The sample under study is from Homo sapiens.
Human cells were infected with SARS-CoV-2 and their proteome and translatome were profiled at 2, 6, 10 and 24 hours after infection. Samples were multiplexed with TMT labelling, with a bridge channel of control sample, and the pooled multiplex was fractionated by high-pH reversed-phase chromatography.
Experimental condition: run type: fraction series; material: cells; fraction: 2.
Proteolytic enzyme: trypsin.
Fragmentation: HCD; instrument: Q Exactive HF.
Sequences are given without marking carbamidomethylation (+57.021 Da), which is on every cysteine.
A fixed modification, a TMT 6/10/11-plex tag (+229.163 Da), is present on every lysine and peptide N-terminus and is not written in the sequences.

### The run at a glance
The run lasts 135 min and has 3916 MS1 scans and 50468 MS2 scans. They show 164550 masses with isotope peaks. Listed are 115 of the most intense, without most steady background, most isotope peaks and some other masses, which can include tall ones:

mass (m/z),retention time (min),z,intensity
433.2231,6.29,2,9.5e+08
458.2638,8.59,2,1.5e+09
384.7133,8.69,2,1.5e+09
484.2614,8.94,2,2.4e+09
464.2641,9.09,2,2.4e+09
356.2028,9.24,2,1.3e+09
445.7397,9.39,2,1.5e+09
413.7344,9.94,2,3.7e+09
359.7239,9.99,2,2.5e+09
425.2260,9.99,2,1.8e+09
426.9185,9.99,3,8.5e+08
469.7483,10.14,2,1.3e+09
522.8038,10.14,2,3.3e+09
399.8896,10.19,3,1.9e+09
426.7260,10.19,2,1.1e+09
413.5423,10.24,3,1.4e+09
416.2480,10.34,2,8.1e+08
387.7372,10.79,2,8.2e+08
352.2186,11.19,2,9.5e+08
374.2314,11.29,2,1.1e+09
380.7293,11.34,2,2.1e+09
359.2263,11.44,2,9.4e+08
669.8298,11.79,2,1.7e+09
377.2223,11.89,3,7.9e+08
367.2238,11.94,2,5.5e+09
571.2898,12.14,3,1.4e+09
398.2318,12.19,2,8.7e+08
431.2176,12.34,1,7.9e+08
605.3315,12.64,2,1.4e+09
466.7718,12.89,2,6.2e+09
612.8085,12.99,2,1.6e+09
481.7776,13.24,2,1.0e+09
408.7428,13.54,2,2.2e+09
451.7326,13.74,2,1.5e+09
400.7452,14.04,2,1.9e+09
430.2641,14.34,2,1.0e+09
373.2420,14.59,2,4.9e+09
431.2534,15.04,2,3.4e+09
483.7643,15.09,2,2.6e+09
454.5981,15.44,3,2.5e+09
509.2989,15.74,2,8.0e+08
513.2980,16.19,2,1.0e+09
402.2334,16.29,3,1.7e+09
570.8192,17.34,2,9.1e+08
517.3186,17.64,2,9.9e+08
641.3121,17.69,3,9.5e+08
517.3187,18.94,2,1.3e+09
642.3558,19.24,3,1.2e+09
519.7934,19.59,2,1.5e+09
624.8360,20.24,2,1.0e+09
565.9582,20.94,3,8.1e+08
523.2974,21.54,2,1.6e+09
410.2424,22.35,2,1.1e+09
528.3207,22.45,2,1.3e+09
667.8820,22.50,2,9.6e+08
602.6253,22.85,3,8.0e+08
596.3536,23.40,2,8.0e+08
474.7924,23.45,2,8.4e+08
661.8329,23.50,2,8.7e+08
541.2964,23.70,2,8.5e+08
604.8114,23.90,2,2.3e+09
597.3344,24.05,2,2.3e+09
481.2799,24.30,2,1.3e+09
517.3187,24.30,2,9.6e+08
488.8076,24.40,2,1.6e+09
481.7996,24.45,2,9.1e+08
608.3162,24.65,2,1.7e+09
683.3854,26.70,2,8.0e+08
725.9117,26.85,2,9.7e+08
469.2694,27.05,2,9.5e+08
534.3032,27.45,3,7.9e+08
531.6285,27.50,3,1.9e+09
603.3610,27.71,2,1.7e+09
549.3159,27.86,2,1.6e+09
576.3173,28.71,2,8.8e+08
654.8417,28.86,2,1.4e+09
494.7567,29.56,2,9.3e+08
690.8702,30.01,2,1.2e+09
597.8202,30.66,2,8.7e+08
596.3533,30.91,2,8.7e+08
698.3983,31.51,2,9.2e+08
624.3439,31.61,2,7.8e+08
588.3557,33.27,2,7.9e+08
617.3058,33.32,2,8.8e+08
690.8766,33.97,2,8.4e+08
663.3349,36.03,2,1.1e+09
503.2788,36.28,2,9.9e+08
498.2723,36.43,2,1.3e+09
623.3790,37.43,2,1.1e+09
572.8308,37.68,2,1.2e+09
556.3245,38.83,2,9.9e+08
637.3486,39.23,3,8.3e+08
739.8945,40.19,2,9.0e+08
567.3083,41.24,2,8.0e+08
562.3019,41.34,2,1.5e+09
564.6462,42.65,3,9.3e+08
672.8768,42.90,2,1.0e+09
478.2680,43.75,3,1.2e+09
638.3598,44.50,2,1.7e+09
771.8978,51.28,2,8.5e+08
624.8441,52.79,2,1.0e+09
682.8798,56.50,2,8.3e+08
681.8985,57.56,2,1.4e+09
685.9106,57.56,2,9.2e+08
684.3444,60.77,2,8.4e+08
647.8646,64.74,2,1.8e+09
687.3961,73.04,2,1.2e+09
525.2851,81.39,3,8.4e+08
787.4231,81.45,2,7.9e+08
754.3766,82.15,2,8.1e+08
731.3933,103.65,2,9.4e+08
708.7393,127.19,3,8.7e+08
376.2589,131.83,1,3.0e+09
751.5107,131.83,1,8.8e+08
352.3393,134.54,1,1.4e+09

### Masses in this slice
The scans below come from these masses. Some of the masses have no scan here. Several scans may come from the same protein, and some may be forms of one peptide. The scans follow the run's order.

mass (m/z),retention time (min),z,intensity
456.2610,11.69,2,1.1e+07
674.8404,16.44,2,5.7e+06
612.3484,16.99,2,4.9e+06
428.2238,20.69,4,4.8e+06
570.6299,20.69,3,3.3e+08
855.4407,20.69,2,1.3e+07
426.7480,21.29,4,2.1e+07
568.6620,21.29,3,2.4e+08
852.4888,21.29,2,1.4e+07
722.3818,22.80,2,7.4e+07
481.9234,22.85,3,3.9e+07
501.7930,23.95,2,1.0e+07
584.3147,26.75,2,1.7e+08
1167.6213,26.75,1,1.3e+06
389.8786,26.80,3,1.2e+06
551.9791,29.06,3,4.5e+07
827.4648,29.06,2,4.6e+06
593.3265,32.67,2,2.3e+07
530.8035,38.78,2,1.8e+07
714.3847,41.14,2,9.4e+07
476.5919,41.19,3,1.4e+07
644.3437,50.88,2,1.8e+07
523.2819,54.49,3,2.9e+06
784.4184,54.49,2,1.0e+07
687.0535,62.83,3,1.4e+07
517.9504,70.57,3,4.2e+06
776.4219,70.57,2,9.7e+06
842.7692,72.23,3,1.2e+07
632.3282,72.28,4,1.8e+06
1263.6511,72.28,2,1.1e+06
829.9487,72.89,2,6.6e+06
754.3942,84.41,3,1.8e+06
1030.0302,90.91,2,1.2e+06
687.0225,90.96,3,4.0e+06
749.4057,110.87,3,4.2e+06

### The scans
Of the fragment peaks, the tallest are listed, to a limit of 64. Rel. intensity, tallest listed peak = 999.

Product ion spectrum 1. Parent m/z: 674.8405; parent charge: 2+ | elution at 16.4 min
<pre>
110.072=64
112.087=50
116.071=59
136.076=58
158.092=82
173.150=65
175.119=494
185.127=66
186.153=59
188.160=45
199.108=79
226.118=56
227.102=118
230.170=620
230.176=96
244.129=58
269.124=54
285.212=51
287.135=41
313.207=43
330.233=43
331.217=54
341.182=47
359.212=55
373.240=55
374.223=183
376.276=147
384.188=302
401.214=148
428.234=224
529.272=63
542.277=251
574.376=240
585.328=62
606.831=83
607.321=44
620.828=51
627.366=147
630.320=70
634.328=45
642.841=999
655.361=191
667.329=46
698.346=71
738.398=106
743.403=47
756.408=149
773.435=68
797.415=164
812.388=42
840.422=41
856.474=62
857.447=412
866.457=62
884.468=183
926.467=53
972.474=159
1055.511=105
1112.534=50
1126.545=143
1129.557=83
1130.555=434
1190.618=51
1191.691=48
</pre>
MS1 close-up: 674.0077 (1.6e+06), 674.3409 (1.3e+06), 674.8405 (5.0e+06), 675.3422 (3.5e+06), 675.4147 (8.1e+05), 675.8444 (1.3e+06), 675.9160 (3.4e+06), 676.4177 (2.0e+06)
Fragment annotation: imm R-NH3 (112.087); y1-NH3 (158.092); y1 (175.119); whole tag (230.170); y2-NH3 (287.135); y3-NH3 (384.188); y3 (401.214); b2-CH4SO (428.234); y4 (529.272); b3-CH4SO (542.277); y5 (630.320); precursor-CH4SO^2 (642.841); b4-CH4SO (655.361); y6 (743.403); b5-CH4SO (756.408); y7-NH3 (840.422); y7 (857.447); b6-CH4SO (884.468); y8 (972.474)
Candidate: M[Oxidation]DNITQPER
Chance of being right: 0.99
Protein: Importin-11 (IPO11, Q9UI26)

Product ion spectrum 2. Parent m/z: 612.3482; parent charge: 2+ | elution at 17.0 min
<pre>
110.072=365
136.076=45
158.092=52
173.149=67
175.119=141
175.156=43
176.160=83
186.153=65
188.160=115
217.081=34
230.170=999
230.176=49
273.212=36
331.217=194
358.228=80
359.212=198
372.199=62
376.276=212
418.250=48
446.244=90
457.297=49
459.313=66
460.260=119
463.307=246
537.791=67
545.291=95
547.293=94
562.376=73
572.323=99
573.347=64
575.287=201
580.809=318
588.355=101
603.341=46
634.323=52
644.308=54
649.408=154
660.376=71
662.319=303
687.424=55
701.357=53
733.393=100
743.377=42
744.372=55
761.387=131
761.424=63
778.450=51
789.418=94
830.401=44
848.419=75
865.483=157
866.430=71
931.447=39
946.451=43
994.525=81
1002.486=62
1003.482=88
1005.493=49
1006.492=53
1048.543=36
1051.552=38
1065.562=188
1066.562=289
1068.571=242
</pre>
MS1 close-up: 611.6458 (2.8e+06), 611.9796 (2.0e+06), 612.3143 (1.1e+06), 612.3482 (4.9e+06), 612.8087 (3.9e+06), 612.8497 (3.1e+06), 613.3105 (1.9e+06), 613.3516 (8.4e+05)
Fragment annotation: whole tag (230.170); a1 (331.217); b1 (359.212); y1 (376.276); a2 (418.250); b2 (446.244); y2 (463.307); a3 (547.293); y3 (562.376); b3 (575.287); precursor-H2O^2 (603.341); a4 (634.323); b4-H2O (644.308); y4 (649.408); b4 (662.319); a5 (733.393); b5-H2O (743.377); b5 (761.387); y5-NH3 (761.424); y5 (778.450); b6-H2O (830.401); b6 (848.419); y6 (865.483)
Candidate: ESESVSK
Chance of being right: 0.99
Protein: Protein ecdysoneless homolog (ECD, O95905)

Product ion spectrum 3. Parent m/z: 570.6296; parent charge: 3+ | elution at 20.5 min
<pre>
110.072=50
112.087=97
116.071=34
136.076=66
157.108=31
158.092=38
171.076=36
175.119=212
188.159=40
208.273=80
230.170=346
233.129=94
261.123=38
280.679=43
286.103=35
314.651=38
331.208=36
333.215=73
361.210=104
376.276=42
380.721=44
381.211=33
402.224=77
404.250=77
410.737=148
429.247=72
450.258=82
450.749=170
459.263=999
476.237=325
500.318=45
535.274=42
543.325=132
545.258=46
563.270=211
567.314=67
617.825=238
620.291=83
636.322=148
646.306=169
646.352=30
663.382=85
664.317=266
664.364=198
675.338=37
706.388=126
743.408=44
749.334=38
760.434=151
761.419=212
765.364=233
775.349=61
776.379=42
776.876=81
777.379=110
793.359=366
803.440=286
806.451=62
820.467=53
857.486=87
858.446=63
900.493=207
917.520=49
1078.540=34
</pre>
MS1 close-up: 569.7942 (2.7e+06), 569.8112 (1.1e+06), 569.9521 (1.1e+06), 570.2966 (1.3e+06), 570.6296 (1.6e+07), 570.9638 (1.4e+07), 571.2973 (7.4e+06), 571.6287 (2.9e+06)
Fragment annotation: imm R-NH3 (112.087); y1-H2O (157.108); y1-NH3 (158.092); y1 (175.119); whole tag (230.170); a1 (333.215); b1 (361.210); y6^2 (402.224); y7^2 (450.749); a3 (535.274); b3-H2O (545.258); b3 (563.270); a4 (636.322); b4-H2O (646.306); b4 (664.317); y6 (803.440); y7 (900.493)
Candidate: MSDTGSPGMQRRR as its M+2 isotope
Chance of being right: 0.98
Protein: Kinesin-like protein KIF1B (KIF1B, O60333)

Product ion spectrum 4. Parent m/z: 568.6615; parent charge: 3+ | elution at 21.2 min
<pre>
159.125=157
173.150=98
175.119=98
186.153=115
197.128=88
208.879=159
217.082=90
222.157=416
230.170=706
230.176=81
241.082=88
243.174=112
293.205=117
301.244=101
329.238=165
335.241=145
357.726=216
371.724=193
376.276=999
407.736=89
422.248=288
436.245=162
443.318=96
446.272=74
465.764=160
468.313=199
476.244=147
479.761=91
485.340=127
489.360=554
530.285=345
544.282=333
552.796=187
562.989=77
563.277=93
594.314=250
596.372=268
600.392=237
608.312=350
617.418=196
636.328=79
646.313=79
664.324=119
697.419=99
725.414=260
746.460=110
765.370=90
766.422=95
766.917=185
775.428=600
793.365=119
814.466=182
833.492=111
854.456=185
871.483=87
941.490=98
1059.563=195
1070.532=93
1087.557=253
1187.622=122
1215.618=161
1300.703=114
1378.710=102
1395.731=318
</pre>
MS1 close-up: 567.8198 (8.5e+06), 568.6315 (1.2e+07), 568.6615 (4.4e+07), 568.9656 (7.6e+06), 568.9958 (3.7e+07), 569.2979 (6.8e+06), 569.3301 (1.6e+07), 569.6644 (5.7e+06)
Fragment annotation: int ES (217.082); whole tag (230.170); b2^2 (243.174); a1 (301.244); b1 (329.238); b4^2 (371.724); y1 (376.276); b5^2 (436.245); b2-NH3 (468.313); b6^2 (479.761); b2 (485.340); y2 (489.360); b7^2 (544.282); precursor-NH3^3 (562.989); b3-NH3 (596.372); y3-NH3 (600.392); b8^2 (608.312); y3 (617.418); b4-NH3 (725.414); y4 (746.460); y5 (833.492); b5-NH3 (854.456); b5 (871.483); b6-NH3 (941.490); a7 (1059.563); b7-NH3 (1070.532); b7 (1087.557); a8 (1187.622); b8 (1215.618)
Candidate: VRQEESEQIK
Chance of being right: 0.99
Protein: Keratin, type II cytoskeletal 7 (KRT7, P08729) (or a close relative)

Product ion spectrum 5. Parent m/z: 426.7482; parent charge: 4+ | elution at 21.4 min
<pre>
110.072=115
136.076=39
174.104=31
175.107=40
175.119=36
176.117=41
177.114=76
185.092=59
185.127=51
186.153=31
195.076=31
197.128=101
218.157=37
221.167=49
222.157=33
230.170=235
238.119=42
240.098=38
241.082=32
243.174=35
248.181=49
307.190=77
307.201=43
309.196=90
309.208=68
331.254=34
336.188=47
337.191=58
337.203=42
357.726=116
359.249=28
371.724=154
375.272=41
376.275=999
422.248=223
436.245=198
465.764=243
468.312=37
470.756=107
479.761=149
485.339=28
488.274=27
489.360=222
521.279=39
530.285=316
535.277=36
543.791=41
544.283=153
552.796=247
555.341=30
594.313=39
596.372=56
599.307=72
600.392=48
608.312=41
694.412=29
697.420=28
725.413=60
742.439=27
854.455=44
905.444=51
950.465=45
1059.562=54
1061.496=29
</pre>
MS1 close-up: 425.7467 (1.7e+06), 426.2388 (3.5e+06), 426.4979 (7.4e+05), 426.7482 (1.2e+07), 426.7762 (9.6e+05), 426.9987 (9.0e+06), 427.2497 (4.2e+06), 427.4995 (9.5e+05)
The same neutral mass as scan 4, in a different charge state and at about the same time. Recurring here: that scan's b2^2, b4^2, b5^2, b6^2, b7^2, b8^2, y1 and y2.
Fragment annotation: whole tag (230.170); b2^2 (243.174); b3^2 (307.201); y1-NH3 (359.249); b4^2 (371.724); y1 (376.275); precursor-H2O^4 (422.248); b5^2 (436.245); b2-NH3 (468.312); b6-H2O^2 (470.756); b6^2 (479.761); b2 (485.339); y2 (489.360); b7-H2O^2 (535.277); b7^2 (544.283); b3-NH3 (596.372); b8-H2O^2 (599.307); y3-NH3 (600.392); b8^2 (608.312); b4-NH3 (725.413); b4 (742.439); b5-NH3 (854.455)
Candidate: VRQEESEQIK
Chance of being right: 0.99
Protein: Keratin, type II cytoskeletal 7 (KRT7, P08729) (or a close relative)

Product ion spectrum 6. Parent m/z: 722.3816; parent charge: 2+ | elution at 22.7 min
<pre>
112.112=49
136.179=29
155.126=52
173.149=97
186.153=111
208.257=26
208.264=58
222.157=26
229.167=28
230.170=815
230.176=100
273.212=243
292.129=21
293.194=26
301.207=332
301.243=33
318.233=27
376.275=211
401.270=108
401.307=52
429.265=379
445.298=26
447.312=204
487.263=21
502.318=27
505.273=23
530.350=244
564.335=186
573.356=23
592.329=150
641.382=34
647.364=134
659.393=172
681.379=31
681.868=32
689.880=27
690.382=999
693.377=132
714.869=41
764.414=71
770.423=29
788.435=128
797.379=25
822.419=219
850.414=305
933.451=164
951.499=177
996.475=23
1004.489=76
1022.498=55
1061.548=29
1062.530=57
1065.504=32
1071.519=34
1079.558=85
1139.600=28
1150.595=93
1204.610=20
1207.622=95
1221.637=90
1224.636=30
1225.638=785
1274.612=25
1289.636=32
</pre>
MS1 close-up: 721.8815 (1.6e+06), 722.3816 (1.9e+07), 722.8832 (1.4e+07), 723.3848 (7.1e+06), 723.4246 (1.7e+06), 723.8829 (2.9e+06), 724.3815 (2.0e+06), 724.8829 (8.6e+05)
Fragment annotation: whole tag (230.170); a1 (273.212); b1 (301.207); y1 (376.275); a2 (401.270); b2 (429.265); y2 (447.312); y3-CH4SO (530.350); a3 (564.335); b3 (592.329); y4-CH4SO (659.393); precursor-CH4SO^2 (690.382); y5-CH4SO (788.435); a5 (822.419); b5 (850.414); b6-CH4SO (933.451); y6-CH4SO (951.499); b7-CH4SO (1004.489); y7-CH4SO (1079.558)
Candidate: AQYEEM[Oxidation]AK
Chance of being right: 0.99
Protein: Keratin, type II cytoskeletal 7 (KRT7, P08729) (or a close relative)

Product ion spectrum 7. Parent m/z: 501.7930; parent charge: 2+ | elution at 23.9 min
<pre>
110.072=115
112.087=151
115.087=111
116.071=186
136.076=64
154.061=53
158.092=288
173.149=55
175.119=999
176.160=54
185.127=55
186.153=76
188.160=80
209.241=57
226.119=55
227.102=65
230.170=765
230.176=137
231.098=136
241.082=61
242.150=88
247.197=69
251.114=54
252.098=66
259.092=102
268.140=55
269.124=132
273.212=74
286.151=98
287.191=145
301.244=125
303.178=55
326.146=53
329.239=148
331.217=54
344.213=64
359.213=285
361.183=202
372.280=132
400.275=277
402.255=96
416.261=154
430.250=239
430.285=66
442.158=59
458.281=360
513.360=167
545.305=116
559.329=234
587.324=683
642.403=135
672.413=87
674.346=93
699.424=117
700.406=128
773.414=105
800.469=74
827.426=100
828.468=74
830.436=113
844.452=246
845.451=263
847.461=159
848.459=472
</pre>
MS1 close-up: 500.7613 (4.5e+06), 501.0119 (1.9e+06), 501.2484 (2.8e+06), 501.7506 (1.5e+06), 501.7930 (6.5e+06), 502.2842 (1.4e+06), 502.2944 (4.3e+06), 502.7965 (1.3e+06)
Fragment annotation: imm R-NH3 (112.087); y1-NH3 (158.092); y1 (175.119); whole tag (230.170); y2-H2O (286.151); b1 (287.191); y3 (361.183); a2 (372.280); b2 (400.275); b3 (513.360); b4 (642.403); b5 (699.424); a6 (800.469); b6 (828.468)
Candidate: GIIEGER
Chance of being right: 0.70
Protein: Importin-11 (IPO11, Q9UI26), if the peptide is right

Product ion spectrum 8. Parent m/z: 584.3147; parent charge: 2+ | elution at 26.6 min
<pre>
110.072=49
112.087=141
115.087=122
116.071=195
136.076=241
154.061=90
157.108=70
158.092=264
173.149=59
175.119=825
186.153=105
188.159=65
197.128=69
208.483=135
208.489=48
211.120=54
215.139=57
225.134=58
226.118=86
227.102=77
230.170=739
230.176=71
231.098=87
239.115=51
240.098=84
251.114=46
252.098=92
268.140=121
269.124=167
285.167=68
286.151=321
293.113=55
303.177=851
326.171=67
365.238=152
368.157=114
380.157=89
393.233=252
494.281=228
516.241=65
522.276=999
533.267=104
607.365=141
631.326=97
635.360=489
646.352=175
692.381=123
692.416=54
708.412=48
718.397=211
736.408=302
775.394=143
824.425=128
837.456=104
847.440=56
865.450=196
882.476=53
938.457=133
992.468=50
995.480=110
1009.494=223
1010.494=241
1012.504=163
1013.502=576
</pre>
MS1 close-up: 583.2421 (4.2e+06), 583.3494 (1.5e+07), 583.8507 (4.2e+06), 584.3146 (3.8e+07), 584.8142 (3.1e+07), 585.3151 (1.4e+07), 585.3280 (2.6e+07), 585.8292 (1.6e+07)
Fragment annotation: imm R-NH3 (112.087); imm Y (136.076); y1-H2O (157.108); y1-NH3 (158.092); y1 (175.119); int IT-H2O (197.128); int IT (215.139); whole tag (230.170); int TE (231.098); y2-H2O (285.167); y2-NH3 (286.151); y2 (303.177); a1 (365.238); b1 (393.233); a2 (494.281); y4-NH3 (516.241); b2 (522.276); y4 (533.267); a3 (607.365); b3 (635.360); y5 (646.352); a4 (708.412); b4-H2O (718.397); b4 (736.408); y6 (775.394); a5 (837.456); b5-H2O (847.440); b5 (865.450)
Candidate: YEITEQR
Chance of being right: 0.99
Protein: Large ribosomal subunit protein eL6 (RPL6, Q02878)

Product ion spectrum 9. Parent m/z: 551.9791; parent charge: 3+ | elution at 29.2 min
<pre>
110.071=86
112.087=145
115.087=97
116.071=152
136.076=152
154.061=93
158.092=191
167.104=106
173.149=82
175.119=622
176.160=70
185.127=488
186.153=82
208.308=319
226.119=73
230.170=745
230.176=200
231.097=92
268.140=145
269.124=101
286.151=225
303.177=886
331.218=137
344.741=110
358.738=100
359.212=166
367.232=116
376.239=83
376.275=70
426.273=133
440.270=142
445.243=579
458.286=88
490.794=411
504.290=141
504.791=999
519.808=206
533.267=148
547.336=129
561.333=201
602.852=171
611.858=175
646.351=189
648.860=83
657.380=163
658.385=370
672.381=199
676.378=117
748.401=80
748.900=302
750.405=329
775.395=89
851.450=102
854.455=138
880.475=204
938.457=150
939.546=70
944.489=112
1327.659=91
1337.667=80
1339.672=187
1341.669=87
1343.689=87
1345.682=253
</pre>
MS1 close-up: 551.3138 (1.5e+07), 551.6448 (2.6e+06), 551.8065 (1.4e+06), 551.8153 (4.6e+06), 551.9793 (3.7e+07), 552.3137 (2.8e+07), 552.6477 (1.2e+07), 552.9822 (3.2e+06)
Compared with scan 8, this peptide measures about 486.30 Da heavier. The peaks in common include that scan's y1, y2, y4, y5 and y6.
Fragment annotation: imm R-NH3 (112.087); imm Y (136.076); y1-NH3 (158.092); y1 (175.119); whole tag (230.170); y2-NH3 (286.151); y2 (303.177); a1 (331.218); b2^2 (358.738); b1 (359.212); b3^2 (440.270); b4^2 (504.791); y4 (533.267); b5^2 (561.333); b6-H2O^2 (602.852); b6^2 (611.858); y5 (646.351); b7^2 (676.378); y6 (775.395); y7 (938.457)
Candidate: EKYEITEQR
Chance of being right: 0.99
Protein: Large ribosomal subunit protein eL6 (RPL6, Q02878)

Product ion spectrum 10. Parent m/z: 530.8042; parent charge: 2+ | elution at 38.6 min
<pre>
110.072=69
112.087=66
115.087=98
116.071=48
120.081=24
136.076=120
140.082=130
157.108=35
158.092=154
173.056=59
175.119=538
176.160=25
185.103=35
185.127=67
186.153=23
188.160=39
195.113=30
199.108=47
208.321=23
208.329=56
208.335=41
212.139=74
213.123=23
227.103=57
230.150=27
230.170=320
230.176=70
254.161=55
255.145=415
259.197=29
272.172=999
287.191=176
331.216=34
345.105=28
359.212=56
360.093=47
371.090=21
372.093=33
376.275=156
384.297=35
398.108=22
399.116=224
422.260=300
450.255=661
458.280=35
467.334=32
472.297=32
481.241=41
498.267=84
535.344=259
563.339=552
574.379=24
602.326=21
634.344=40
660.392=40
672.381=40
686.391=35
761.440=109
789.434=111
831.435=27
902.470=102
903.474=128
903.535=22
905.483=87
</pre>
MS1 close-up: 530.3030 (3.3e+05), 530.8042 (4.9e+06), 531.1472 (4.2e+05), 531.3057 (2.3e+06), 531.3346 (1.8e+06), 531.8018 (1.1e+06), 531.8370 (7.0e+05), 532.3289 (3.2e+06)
Fragment annotation: imm R-NH3 (112.087); imm Y (136.076); y1-H2O (157.108); y1-NH3 (158.092); y1 (175.119); int PE-CO (199.108); int PE (227.103); whole tag (230.170); y2-H2O (254.161); y2-NH3 (255.145); a1 (259.197); y2 (272.172); b1 (287.191); a2 (422.260); b2 (450.255); y4-NH3 (481.241); y4 (498.267); a3 (535.344); b3 (563.339); b4 (660.392); a5 (761.440); b5 (789.434)
Candidate: GYIPEPR
Chance of being right: 0.99
Protein: Peroxisomal membrane protein 4 (PXMP4, Q9Y6I8)

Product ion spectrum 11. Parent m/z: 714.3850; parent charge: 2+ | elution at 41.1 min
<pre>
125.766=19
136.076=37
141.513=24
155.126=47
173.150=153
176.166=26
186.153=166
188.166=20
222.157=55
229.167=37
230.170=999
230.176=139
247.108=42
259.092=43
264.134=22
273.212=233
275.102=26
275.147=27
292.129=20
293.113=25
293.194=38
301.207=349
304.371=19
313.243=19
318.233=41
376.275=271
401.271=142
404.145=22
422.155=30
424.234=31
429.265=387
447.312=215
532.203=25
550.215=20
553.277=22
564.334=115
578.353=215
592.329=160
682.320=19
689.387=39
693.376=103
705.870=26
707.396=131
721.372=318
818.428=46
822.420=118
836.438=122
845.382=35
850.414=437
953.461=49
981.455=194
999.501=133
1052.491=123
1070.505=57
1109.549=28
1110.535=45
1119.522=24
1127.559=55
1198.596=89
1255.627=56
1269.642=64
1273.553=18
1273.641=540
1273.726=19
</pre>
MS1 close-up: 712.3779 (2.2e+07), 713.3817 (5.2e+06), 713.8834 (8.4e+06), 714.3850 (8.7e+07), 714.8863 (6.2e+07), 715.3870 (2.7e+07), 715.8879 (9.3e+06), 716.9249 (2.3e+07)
Relative to scan 6, the neutral mass is about 15.99 Da lighter. The peaks in common include scan 6's b1, b2, b3, b5, y1 and y2.
Fragment annotation: imm Y (136.076); whole tag (230.170); int EE (259.092); int QY-CO (264.134); a1 (273.212); int YE-H2O (275.102); int QY (292.129); int YE (293.113); b1 (301.207); y1 (376.275); a2 (401.271); int YEE-H2O (404.145); int YEE (422.155); b2 (429.265); y2 (447.312); int QYEE (550.215); a3 (564.334); y3 (578.353); b3 (592.329); y4-H2O (689.387); a4 (693.376); precursor-NH3^2 (705.870); y4 (707.396); b4 (721.372); y5-H2O (818.428); a5 (822.420); y5 (836.438); b5 (850.414); a6 (953.461); b6 (981.455); y6 (999.501); b7 (1052.491); y7-H2O (1109.549); y7-NH3 (1110.535); y7 (1127.559)
Candidate: AQYEEMAK
Chance of being right: 0.99
Protein: Keratin, type II cytoskeletal 7 (KRT7, P08729) (or a close relative)

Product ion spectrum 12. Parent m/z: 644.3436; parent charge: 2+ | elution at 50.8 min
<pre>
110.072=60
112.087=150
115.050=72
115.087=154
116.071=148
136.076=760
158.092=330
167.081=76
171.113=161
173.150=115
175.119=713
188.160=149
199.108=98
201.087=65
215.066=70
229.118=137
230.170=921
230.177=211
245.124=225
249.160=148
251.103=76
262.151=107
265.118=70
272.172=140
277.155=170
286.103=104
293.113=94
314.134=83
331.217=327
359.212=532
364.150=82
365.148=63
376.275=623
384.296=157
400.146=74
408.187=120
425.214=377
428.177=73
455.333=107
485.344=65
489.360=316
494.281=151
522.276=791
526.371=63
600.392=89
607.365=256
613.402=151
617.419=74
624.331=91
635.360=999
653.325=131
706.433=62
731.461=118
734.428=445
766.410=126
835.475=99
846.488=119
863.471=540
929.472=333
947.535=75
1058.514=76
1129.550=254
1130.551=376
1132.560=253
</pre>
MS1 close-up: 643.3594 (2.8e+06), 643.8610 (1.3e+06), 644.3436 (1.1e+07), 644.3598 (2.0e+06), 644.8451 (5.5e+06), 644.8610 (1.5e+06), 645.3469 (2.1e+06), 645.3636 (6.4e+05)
Fragment annotation: imm R-NH3 (112.087); imm Y (136.076); y1-NH3 (158.092); y1 (175.119); int VE (229.118); whole tag (230.170); y2-NH3 (245.124); int YI-CO (249.160); int YS (251.103); y2 (262.151); int EY-CO (265.118); int YI (277.155); int EY (293.113); a1 (331.217); b1 (359.212); y3-NH3 (408.187); y3 (425.214); a2 (494.281); b2 (522.276); a3 (607.365); b3 (635.360); y5 (653.325); a4 (706.433); b4 (734.428); y6 (766.410); a5 (835.475); b5 (863.471); y7 (929.472)
Candidate: EYIVEYSR
Chance of being right: 0.99
Protein: Sortilin-related receptor (SORL1, Q92673)

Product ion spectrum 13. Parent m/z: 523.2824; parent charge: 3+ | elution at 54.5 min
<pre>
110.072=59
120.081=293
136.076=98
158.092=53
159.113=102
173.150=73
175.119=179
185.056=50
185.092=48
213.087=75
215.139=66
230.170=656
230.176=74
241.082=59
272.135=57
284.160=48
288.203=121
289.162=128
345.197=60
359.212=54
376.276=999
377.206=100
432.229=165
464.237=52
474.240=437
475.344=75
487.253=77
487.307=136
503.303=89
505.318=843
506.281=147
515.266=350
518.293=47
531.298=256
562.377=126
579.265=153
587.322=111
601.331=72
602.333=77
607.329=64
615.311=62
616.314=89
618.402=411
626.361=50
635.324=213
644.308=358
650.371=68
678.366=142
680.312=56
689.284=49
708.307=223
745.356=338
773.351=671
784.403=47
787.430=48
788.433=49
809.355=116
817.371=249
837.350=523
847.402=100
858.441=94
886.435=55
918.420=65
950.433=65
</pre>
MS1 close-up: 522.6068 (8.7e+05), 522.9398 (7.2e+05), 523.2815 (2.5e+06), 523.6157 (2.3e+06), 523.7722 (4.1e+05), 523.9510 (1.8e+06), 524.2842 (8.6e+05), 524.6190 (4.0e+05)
Fragment annotation: whole tag (230.170); y1 (376.276); b1 (377.206); b2 (464.237); y2-H2O (487.307); y2 (505.318); b3-CH4SO (515.266); b3 (579.265); y3 (618.402); b4-CH4SO (644.308); a4 (680.312); b4 (708.307); b5-CH4SO (773.351); a5 (809.355); b5 (837.350); b6-CH4SO (886.435); b6 (950.433)
Candidate: M[Oxidation]SDEEILEK
Chance of being right: 0.99
Protein: Serine/threonine-protein kinase PAK 1 (PAK1, Q13153)

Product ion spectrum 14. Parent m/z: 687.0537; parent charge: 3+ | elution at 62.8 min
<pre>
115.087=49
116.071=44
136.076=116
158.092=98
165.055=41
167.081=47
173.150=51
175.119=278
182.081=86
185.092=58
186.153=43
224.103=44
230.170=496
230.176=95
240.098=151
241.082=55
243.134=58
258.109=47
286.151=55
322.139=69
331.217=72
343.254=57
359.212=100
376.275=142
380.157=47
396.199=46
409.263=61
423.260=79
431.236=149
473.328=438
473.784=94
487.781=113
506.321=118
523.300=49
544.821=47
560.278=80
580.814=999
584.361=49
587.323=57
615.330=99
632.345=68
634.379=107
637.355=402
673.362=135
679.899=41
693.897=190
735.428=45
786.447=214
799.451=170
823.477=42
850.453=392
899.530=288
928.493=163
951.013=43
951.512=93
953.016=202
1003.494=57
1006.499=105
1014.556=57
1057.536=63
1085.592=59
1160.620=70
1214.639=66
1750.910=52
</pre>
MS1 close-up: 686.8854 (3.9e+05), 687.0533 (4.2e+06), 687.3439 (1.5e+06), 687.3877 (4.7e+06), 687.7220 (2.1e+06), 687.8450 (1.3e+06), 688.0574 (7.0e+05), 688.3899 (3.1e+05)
Fragment annotation: y1-NH3 (158.092); y1 (175.119); whole tag (230.170); int EQ-H2O (240.098); int LE (243.134); int EQ (258.109); y2-NH3 (286.151); a1 (331.217); b1 (359.212); b3^2 (423.260); y3 (431.236); b4^2 (487.781); b5^2 (523.300); y4 (560.278); b6^2 (580.814); b7^2 (637.355); y5 (673.362); b8^2 (693.897); y6 (786.447); y7 (899.530); y8 (1014.556); y9 (1085.592); b6 (1160.620); y10 (1214.639)
Candidate: EKEEADLLLEQQR
Chance of being right: 0.99
Protein: Kinesin-like protein KIF1B (KIF1B, O60333) (or a close relative)

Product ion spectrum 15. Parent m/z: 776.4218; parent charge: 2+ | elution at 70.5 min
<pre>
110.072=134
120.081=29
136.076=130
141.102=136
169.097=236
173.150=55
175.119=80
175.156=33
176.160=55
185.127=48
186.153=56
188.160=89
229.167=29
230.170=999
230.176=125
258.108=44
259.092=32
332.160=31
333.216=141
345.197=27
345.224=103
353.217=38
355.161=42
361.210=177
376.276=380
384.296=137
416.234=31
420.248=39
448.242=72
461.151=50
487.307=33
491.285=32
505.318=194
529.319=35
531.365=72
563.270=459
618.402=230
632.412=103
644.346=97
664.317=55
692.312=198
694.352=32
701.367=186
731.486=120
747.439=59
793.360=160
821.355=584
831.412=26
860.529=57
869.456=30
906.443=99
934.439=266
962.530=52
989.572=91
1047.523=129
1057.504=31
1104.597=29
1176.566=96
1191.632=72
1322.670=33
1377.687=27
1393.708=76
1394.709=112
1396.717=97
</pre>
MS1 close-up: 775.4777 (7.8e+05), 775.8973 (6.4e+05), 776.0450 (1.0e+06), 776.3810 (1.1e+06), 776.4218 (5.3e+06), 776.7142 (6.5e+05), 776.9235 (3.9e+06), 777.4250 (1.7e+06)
Relative to scan 13, this peptide measures about 16.00 Da lighter. The peaks in common include that scan's y1, y2 and y3. Moved by the same mass: scan 13's b1 to 361.210, b2 to 448.242, b3 to 563.270, b4 to 692.312, b5 to 821.355.
Fragment annotation: whole tag (230.170); int EE (259.092); a1 (333.216); b1 (361.210); y1 (376.276); a2 (420.248); b2 (448.242); int SDEE (461.151); y2-H2O (487.307); y2 (505.318); b3 (563.270); y3 (618.402); a4 (664.317); b4 (692.312); y4 (731.486); a5 (793.360); b5 (821.355); y5 (860.529); a6 (906.443); b6 (934.439); y6 (989.572); b7 (1047.523); y7 (1104.597); b8 (1176.566); y8 (1191.632)
Candidate: MSDEEILEK
Chance of being right: 0.99
Protein: Serine/threonine-protein kinase PAK 1 (PAK1, Q13153)
Probable co-eluting peptide: DALDGPAAEAEPEHSFDGLR [z=3] - y1 (175.119); y3 (345.224); b2 (416.234); b3 (529.319); b4 (644.346); y6 (694.352); b5 (701.367); y7 (831.412); b7 (869.456); y9 (1057.504)

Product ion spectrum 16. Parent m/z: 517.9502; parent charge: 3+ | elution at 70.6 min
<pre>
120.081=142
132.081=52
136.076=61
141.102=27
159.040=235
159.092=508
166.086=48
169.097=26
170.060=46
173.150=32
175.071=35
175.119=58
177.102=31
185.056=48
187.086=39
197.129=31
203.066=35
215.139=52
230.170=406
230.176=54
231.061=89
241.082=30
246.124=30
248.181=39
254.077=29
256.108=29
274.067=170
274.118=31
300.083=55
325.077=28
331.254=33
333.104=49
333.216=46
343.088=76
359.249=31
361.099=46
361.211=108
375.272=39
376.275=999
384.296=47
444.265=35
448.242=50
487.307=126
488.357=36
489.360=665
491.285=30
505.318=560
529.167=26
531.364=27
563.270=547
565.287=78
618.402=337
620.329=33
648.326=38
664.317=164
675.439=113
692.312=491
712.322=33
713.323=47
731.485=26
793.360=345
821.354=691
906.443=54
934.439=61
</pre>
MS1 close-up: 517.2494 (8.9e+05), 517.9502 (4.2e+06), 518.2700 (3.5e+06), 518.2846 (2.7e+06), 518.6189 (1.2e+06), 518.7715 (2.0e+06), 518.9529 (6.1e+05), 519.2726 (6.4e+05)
Same neutral mass as scan 15, at another charge and at about the same time. Recurring here: scan 15's b3, b4, b5, b6, y1, y2, y3 and y4.
Fragment annotation: int SD-CO (175.071); int SD-H2O (185.056); int SD (203.066); whole tag (230.170); a1 (333.216); y1-NH3 (359.249); b1 (361.211); y1 (376.275); b2 (448.242); y2-H2O (487.307); y2 (505.318); b3 (563.270); y3 (618.402); a4 (664.317); b4 (692.312); y4 (731.485); a5 (793.360); b5 (821.354); a6 (906.443); b6 (934.439)
Candidate: MSDEEILEK
Chance of being right: 0.99
Protein: Serine/threonine-protein kinase PAK 1 (PAK1, Q13153)

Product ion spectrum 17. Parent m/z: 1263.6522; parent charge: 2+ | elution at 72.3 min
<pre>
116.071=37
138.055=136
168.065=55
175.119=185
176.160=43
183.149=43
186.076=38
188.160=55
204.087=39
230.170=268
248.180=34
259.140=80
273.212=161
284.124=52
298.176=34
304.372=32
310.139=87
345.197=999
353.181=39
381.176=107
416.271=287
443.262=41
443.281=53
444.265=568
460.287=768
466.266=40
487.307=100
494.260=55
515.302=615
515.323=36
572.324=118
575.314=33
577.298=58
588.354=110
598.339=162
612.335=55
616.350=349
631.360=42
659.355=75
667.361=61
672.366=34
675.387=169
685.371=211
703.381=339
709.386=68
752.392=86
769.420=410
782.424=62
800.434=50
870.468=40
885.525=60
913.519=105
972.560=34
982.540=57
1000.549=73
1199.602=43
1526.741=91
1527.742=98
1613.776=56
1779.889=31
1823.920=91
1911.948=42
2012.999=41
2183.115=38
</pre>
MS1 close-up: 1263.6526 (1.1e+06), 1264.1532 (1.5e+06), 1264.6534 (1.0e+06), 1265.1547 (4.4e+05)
Fragment annotation: y1 (175.119); whole tag (230.170); y2-NH3 (259.140); int PDA (284.124); int SPI (298.176); int PPD (310.139); b1 (345.197); int PPDA (381.176); a2 (416.271); y4-NH3 (443.262); b2 (444.265); y4 (460.287); a3 (487.307); int PPDAL (494.260); b3 (515.302); y5 (575.314); a4 (588.354); b4-H2O (598.339); b4 (616.350); y6 (672.366); a5 (675.387); b5-H2O (685.371); b5 (703.381); y7-NH3 (752.392); y7 (769.420); b6-H2O (782.424); b6 (800.434); y8 (870.468); a7 (885.525); b7 (913.519); a8 (972.560); b8-H2O (982.540); b8 (1000.549); y11 (1199.602); y14 (1526.741); y14 M+1 (1527.742); y15 (1613.776); y17 (1823.920)
Candidate: DVATSPISPTENNTTPPDALTR
Chance of being right: 0.99
Protein: Serine/threonine-protein kinase PAK 1 (PAK1, Q13153)

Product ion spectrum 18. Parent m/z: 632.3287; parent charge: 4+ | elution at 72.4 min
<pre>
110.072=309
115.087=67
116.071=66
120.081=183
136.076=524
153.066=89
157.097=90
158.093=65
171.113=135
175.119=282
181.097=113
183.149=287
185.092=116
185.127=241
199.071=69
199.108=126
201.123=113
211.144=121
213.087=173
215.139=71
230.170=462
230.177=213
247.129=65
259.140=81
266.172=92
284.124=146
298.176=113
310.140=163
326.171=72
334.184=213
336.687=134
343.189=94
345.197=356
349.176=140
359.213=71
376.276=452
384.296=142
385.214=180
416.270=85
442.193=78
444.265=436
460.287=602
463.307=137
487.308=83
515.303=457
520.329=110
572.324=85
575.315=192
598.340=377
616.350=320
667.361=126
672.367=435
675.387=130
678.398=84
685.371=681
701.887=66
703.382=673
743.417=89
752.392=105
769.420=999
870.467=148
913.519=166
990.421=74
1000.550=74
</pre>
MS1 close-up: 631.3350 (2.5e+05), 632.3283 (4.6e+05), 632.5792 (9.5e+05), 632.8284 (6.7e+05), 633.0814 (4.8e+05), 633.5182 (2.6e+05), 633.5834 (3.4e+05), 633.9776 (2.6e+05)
Same neutral mass as scan 17, in a different charge state and at about the same time. Recurring here: scan 17's b7, b8, y1, y4, y5, y6, y7 and y8.
Fragment annotation: int SP-CO (157.097); y1-NH3 (158.093); int VA (171.113); y1 (175.119); int PT-H2O (181.097); int PI-CO (183.149); int SP (185.092); int AL (185.127); int PT (199.108); int IS (201.123); int PI (211.144); int PD (213.087); int LT (215.139); whole tag (230.170); y2-NH3 (259.140); int PDA (284.124); int SPI (298.176); int PPD (310.140); y6^2 (336.687); b1 (345.197); y7^2 (385.214); a2 (416.270); int PTEN (442.193); b2 (444.265); y4 (460.287); a3 (487.308); b3 (515.303); y5 (575.315); b4-H2O (598.340); b4 (616.350); y6 (672.367); a5 (675.387); b5-H2O (685.371); b5 (703.382); y7-NH3 (752.392); y7 (769.420); y8 (870.467); b7 (913.519); b8 (1000.550)
Candidate: DVATSPISPTENNTTPPDALTR
Chance of being right: 0.99
Protein: Serine/threonine-protein kinase PAK 1 (PAK1, Q13153)

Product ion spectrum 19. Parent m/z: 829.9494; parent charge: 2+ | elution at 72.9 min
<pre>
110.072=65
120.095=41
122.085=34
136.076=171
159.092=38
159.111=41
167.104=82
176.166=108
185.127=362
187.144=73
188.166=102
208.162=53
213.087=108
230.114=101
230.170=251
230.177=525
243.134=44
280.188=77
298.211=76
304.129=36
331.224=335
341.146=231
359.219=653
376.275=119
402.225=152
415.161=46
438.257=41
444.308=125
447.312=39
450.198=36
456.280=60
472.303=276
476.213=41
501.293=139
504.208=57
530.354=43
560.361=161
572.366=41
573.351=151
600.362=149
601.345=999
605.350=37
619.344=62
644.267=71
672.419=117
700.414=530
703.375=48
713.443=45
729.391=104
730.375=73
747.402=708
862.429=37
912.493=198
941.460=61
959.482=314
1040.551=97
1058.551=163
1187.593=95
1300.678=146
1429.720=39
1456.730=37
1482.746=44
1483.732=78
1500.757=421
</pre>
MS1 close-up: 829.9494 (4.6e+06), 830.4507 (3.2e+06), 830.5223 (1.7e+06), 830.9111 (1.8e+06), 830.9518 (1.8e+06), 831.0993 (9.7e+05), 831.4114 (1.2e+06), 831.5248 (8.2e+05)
Fragment annotation: no ion series assigned
Candidate: none found

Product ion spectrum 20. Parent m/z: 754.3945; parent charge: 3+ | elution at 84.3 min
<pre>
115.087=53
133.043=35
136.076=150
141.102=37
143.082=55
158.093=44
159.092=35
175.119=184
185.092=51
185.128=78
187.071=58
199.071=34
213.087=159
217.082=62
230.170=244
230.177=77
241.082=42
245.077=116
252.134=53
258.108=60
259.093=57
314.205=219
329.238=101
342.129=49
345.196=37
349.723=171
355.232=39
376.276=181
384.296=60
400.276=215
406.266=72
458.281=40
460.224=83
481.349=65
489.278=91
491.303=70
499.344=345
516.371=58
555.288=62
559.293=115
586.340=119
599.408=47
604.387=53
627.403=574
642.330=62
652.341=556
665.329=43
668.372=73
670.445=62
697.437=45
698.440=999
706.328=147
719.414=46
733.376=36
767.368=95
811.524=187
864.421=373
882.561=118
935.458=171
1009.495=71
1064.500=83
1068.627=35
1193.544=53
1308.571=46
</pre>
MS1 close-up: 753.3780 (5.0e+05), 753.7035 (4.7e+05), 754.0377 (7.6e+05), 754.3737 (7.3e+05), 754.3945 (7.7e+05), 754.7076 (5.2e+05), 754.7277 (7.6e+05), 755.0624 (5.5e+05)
Fragment annotation: int AA-CO (115.087); imm Y (136.076); int AA (143.082); y1-NH3 (158.093); y1 (175.119); int PD-CO (185.092); int AI (185.128); int AD (187.071); int PD (213.087); int DE-CO (217.082); whole tag (230.170); int EE-H2O (241.082); int DE (245.077); int AAD (258.108); int EE (259.093); b1 (329.238); b2 (400.276); y5 (489.278); b3 (499.344); a4 (599.408); b4 (627.403); y6 (652.341); a5 (670.445); b5 (698.440); y7 (767.368); b6 (811.524); y8 (864.421); b7 (882.561); y9 (935.458); y10 (1064.500); b9 (1068.627); y11 (1193.544); y12 (1308.571)
Candidate: VAVQAIAADEEAPDYGSGIR
Chance of being right: 0.99
Protein: Kinesin-like protein KIF1B (KIF1B, O60333)
Probable co-eluting peptide: DDVM[Oxidation]PATYCEIDLDK [z=3] - y1 (376.276); b2 (460.224); y2 (491.303); b3 (559.293); y3 (604.387); b4 (706.328); y4 (719.414)

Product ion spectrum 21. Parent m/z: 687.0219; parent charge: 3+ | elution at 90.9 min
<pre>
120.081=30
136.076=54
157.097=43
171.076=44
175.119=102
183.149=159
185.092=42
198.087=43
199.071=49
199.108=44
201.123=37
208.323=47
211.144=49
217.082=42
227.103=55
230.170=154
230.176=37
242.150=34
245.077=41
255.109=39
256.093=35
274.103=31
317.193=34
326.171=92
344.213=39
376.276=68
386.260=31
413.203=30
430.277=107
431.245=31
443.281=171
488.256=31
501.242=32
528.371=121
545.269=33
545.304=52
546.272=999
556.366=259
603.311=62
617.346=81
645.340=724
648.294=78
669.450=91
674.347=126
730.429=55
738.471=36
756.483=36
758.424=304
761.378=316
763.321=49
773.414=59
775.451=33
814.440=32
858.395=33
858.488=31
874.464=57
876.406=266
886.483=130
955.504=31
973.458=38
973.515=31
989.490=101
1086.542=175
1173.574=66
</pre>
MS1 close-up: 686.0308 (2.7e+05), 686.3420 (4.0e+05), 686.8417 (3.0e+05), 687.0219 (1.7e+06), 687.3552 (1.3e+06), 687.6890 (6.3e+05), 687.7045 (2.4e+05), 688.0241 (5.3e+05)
Fragment annotation: int SP-CO (157.097); int PL-CO (183.149); int SP (185.092); int PL (211.144); int DE-CO (217.082); whole tag (230.170); int LQ (242.150); int DE (245.077); int DSA-H2O (256.093); int DSA (274.103); int PLD (326.171); b1 (344.213); int SPLD (413.203); b2 (431.245); b3 (546.272); y5 (603.311); a4 (617.346); b4 (645.340); y6 (674.347); a5 (730.429); b5 (758.424); y7 (761.378); y8-H2O (858.395); a6 (858.488); y8 (876.406); b6 (886.483); b7-H2O (955.504); b7 (973.515); y9 (989.490); y10 (1086.542); y11 (1173.574)
Candidate: NSDVLQSPLDSAARDEL
Chance of being right: 0.99
Protein: Procollagen galactosyltransferase 1 (COLGALT1, Q8NBJ5)
Probable co-eluting peptide: GVGIISEGNETVEDIAAR [z=3] - y1 (175.119); y3 (317.193); b2 (386.260); y4 (430.277); b3 (443.281); y5 (545.304); b4 (556.366); b5 (669.450); b6 (756.483); y7 (773.414); y8 (874.464)

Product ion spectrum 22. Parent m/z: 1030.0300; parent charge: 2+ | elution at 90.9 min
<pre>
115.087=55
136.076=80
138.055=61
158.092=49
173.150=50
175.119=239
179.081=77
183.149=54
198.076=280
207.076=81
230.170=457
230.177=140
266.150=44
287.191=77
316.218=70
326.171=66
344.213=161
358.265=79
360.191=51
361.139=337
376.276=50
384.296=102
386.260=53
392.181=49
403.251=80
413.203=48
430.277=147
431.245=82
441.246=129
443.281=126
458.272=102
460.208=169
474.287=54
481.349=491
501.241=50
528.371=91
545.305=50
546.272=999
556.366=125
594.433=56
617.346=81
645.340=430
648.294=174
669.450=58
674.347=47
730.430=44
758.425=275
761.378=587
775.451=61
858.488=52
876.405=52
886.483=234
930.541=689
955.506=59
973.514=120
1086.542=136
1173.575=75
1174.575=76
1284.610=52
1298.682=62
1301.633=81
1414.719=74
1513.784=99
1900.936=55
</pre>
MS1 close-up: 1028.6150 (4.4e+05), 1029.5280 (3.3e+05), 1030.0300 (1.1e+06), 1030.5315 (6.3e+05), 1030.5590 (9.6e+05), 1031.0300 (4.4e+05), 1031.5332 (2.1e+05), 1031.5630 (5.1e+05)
Same neutral mass as scan 21, in a different charge state and at about the same time. The peaks in common include scan 21's b5, b6, b7, y6, y7, y8, y10 and y11.
Fragment annotation: whole tag (230.170); a1 (316.218); int PLD (326.171); b1 (344.213); a2 (403.251); int SPLD (413.203); b2 (431.245); b3 (546.272); a4 (617.346); b4 (645.340); y6 (674.347); a5 (730.430); b5 (758.425); y7 (761.378); a6 (858.488); y8 (876.405); b6 (886.483); b7-H2O (955.506); b7 (973.514); y10 (1086.542); y11 (1173.575); y12-NH3 (1284.610); b10 (1298.682); y12 (1301.633); y13 (1414.719); y14 (1513.784)
Candidate: NSDVLQSPLDSAARDEL
Chance of being right: 0.99
Protein: Procollagen galactosyltransferase 1 (COLGALT1, Q8NBJ5)
Probable co-eluting peptide: GVGIISEGNETVEDIAAR [z=2] - y1 (175.119); b2 (386.260); y4 (430.277); b3 (443.281); y5 (545.305); b4 (556.366); b5 (669.450); y11 (1174.575)

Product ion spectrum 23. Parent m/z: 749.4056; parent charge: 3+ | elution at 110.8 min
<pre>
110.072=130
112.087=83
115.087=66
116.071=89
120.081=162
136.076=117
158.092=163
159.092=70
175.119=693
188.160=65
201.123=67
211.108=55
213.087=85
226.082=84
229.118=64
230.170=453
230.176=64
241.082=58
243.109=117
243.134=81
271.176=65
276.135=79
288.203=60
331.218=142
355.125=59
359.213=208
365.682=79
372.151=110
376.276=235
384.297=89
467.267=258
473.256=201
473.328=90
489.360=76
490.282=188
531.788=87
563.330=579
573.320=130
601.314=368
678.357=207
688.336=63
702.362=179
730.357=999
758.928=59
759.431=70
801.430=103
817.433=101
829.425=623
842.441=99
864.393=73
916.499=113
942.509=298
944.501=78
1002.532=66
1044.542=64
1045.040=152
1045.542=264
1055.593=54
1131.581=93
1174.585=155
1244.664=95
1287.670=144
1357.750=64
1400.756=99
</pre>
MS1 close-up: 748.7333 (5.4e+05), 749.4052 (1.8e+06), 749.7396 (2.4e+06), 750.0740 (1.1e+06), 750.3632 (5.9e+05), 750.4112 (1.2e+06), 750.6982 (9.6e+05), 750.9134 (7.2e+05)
Fragment annotation: imm R-NH3 (112.087); imm F (120.081); y1-NH3 (158.092); y1 (175.119); int EV-CO (201.123); int EV-H2O (211.108); int EV (229.118); whole tag (230.170); int NQ (243.109); int LE (243.134); y2-NH3 (271.176); int FQ (276.135); y2 (288.203); a1 (331.218); b1 (359.213); int NQE (372.151); y7^2 (467.267); b2 (473.256); y8^2 (531.788); y4 (563.330); a3 (573.320); b3 (601.314); y5 (678.357); a4 (702.362); b4 (730.357); y12^2 (758.928); y12^2 M+1 (759.431); a5 (801.430); y6-NH3 (817.433); b5 (829.425); b12^2 (842.441); y7-NH3 (916.499); b6 (942.509); y15^2 (944.501); y8-NH3 (1045.542); b7 (1055.593); y9-NH3 (1174.585); y10-NH3 (1287.670); y11-NH3 (1400.756)
Candidate: ENQEVILEEVRDFQLR
Chance of being right: 0.99
Protein: Sortilin-related receptor (SORL1, Q92673)

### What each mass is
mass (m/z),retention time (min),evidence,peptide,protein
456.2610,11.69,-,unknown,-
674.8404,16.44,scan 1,M[Oxidation]DNITQPER,IPO11
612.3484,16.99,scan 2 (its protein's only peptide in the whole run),ESESVSK,ECD (rests on one peptide)
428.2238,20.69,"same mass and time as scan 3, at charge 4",MSDTGSPGMQRRR as its M+2 isotope,KIF1B
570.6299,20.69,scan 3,MSDTGSPGMQRRR as its M+2 isotope,KIF1B
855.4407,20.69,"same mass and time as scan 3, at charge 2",MSDTGSPGMQRRR as its M+2 isotope,KIF1B
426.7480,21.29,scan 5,VRQEESEQIK,KRT7 (or a close relative)
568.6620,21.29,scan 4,VRQEESEQIK,KRT7 (or a close relative)
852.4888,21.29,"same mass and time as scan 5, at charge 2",VRQEESEQIK,KRT7 (or a close relative)
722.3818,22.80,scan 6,AQYEEM[Oxidation]AK,KRT7 (or a close relative)
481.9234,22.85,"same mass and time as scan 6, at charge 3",AQYEEM[Oxidation]AK,KRT7 (or a close relative)
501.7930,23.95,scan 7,GIIEGER (uncertain),"IPO11, if the peptide is right"
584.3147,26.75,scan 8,YEITEQR,RPL6
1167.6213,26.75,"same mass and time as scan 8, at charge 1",YEITEQR,RPL6
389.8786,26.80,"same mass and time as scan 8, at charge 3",YEITEQR,RPL6
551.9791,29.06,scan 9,EKYEITEQR,RPL6
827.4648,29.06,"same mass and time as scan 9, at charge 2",EKYEITEQR,RPL6
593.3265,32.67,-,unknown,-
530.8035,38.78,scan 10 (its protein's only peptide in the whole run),GYIPEPR,PXMP4 (rests on one peptide)
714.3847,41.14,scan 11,AQYEEMAK,KRT7 (or a close relative)
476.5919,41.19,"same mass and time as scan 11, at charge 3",AQYEEMAK,KRT7 (or a close relative)
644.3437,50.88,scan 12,EYIVEYSR,SORL1
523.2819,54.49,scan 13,M[Oxidation]SDEEILEK,PAK1
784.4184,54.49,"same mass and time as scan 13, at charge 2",M[Oxidation]SDEEILEK,PAK1
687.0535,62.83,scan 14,EKEEADLLLEQQR,KIF1B (or a close relative)
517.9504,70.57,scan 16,MSDEEILEK,PAK1
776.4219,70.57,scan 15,MSDEEILEK,PAK1
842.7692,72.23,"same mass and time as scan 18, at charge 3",DVATSPISPTENNTTPPDALTR,PAK1
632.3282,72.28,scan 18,DVATSPISPTENNTTPPDALTR,PAK1
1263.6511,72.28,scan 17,DVATSPISPTENNTTPPDALTR,PAK1
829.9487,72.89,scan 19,unknown,-
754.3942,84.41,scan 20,VAVQAIAADEEAPDYGSGIR,KIF1B
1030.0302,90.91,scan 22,NSDVLQSPLDSAARDEL,COLGALT1
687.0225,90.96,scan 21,NSDVLQSPLDSAARDEL,COLGALT1
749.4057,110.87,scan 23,ENQEVILEEVRDFQLR,SORL1

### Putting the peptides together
- Scans 3, 14 and 20: 3 peptides of Kinesin-like protein KIF1B (KIF1B, O60333). These scans cover residues 692-704, 1008-1027 and 1449-1461 of its 1816 residues. 1 of the peptides could also come from a close relative.
- Scans 4, 5, 6 and 11: 2 peptides of Keratin, type II cytoskeletal 7 (KRT7, P08729). These scans cover residues 87-96 and 266-273 of its 469 residues.
- Scans 8 and 9: 2 peptides of Large ribosomal subunit protein eL6 (RPL6, Q02878). These scans cover residues 238-246 of its 288 residues.
- Scans 12 and 23: 2 peptides of Sortilin-related receptor (SORL1, Q92673). These scans cover residues 288-303 and 1685-1692 of its 2214 residues.
- Scans 13, 15, 16, 17 and 18: 2 peptides of Serine/threonine-protein kinase PAK 1 (PAK1, Q13153). These scans cover residues 216-237 and 248-256 of its 545 residues.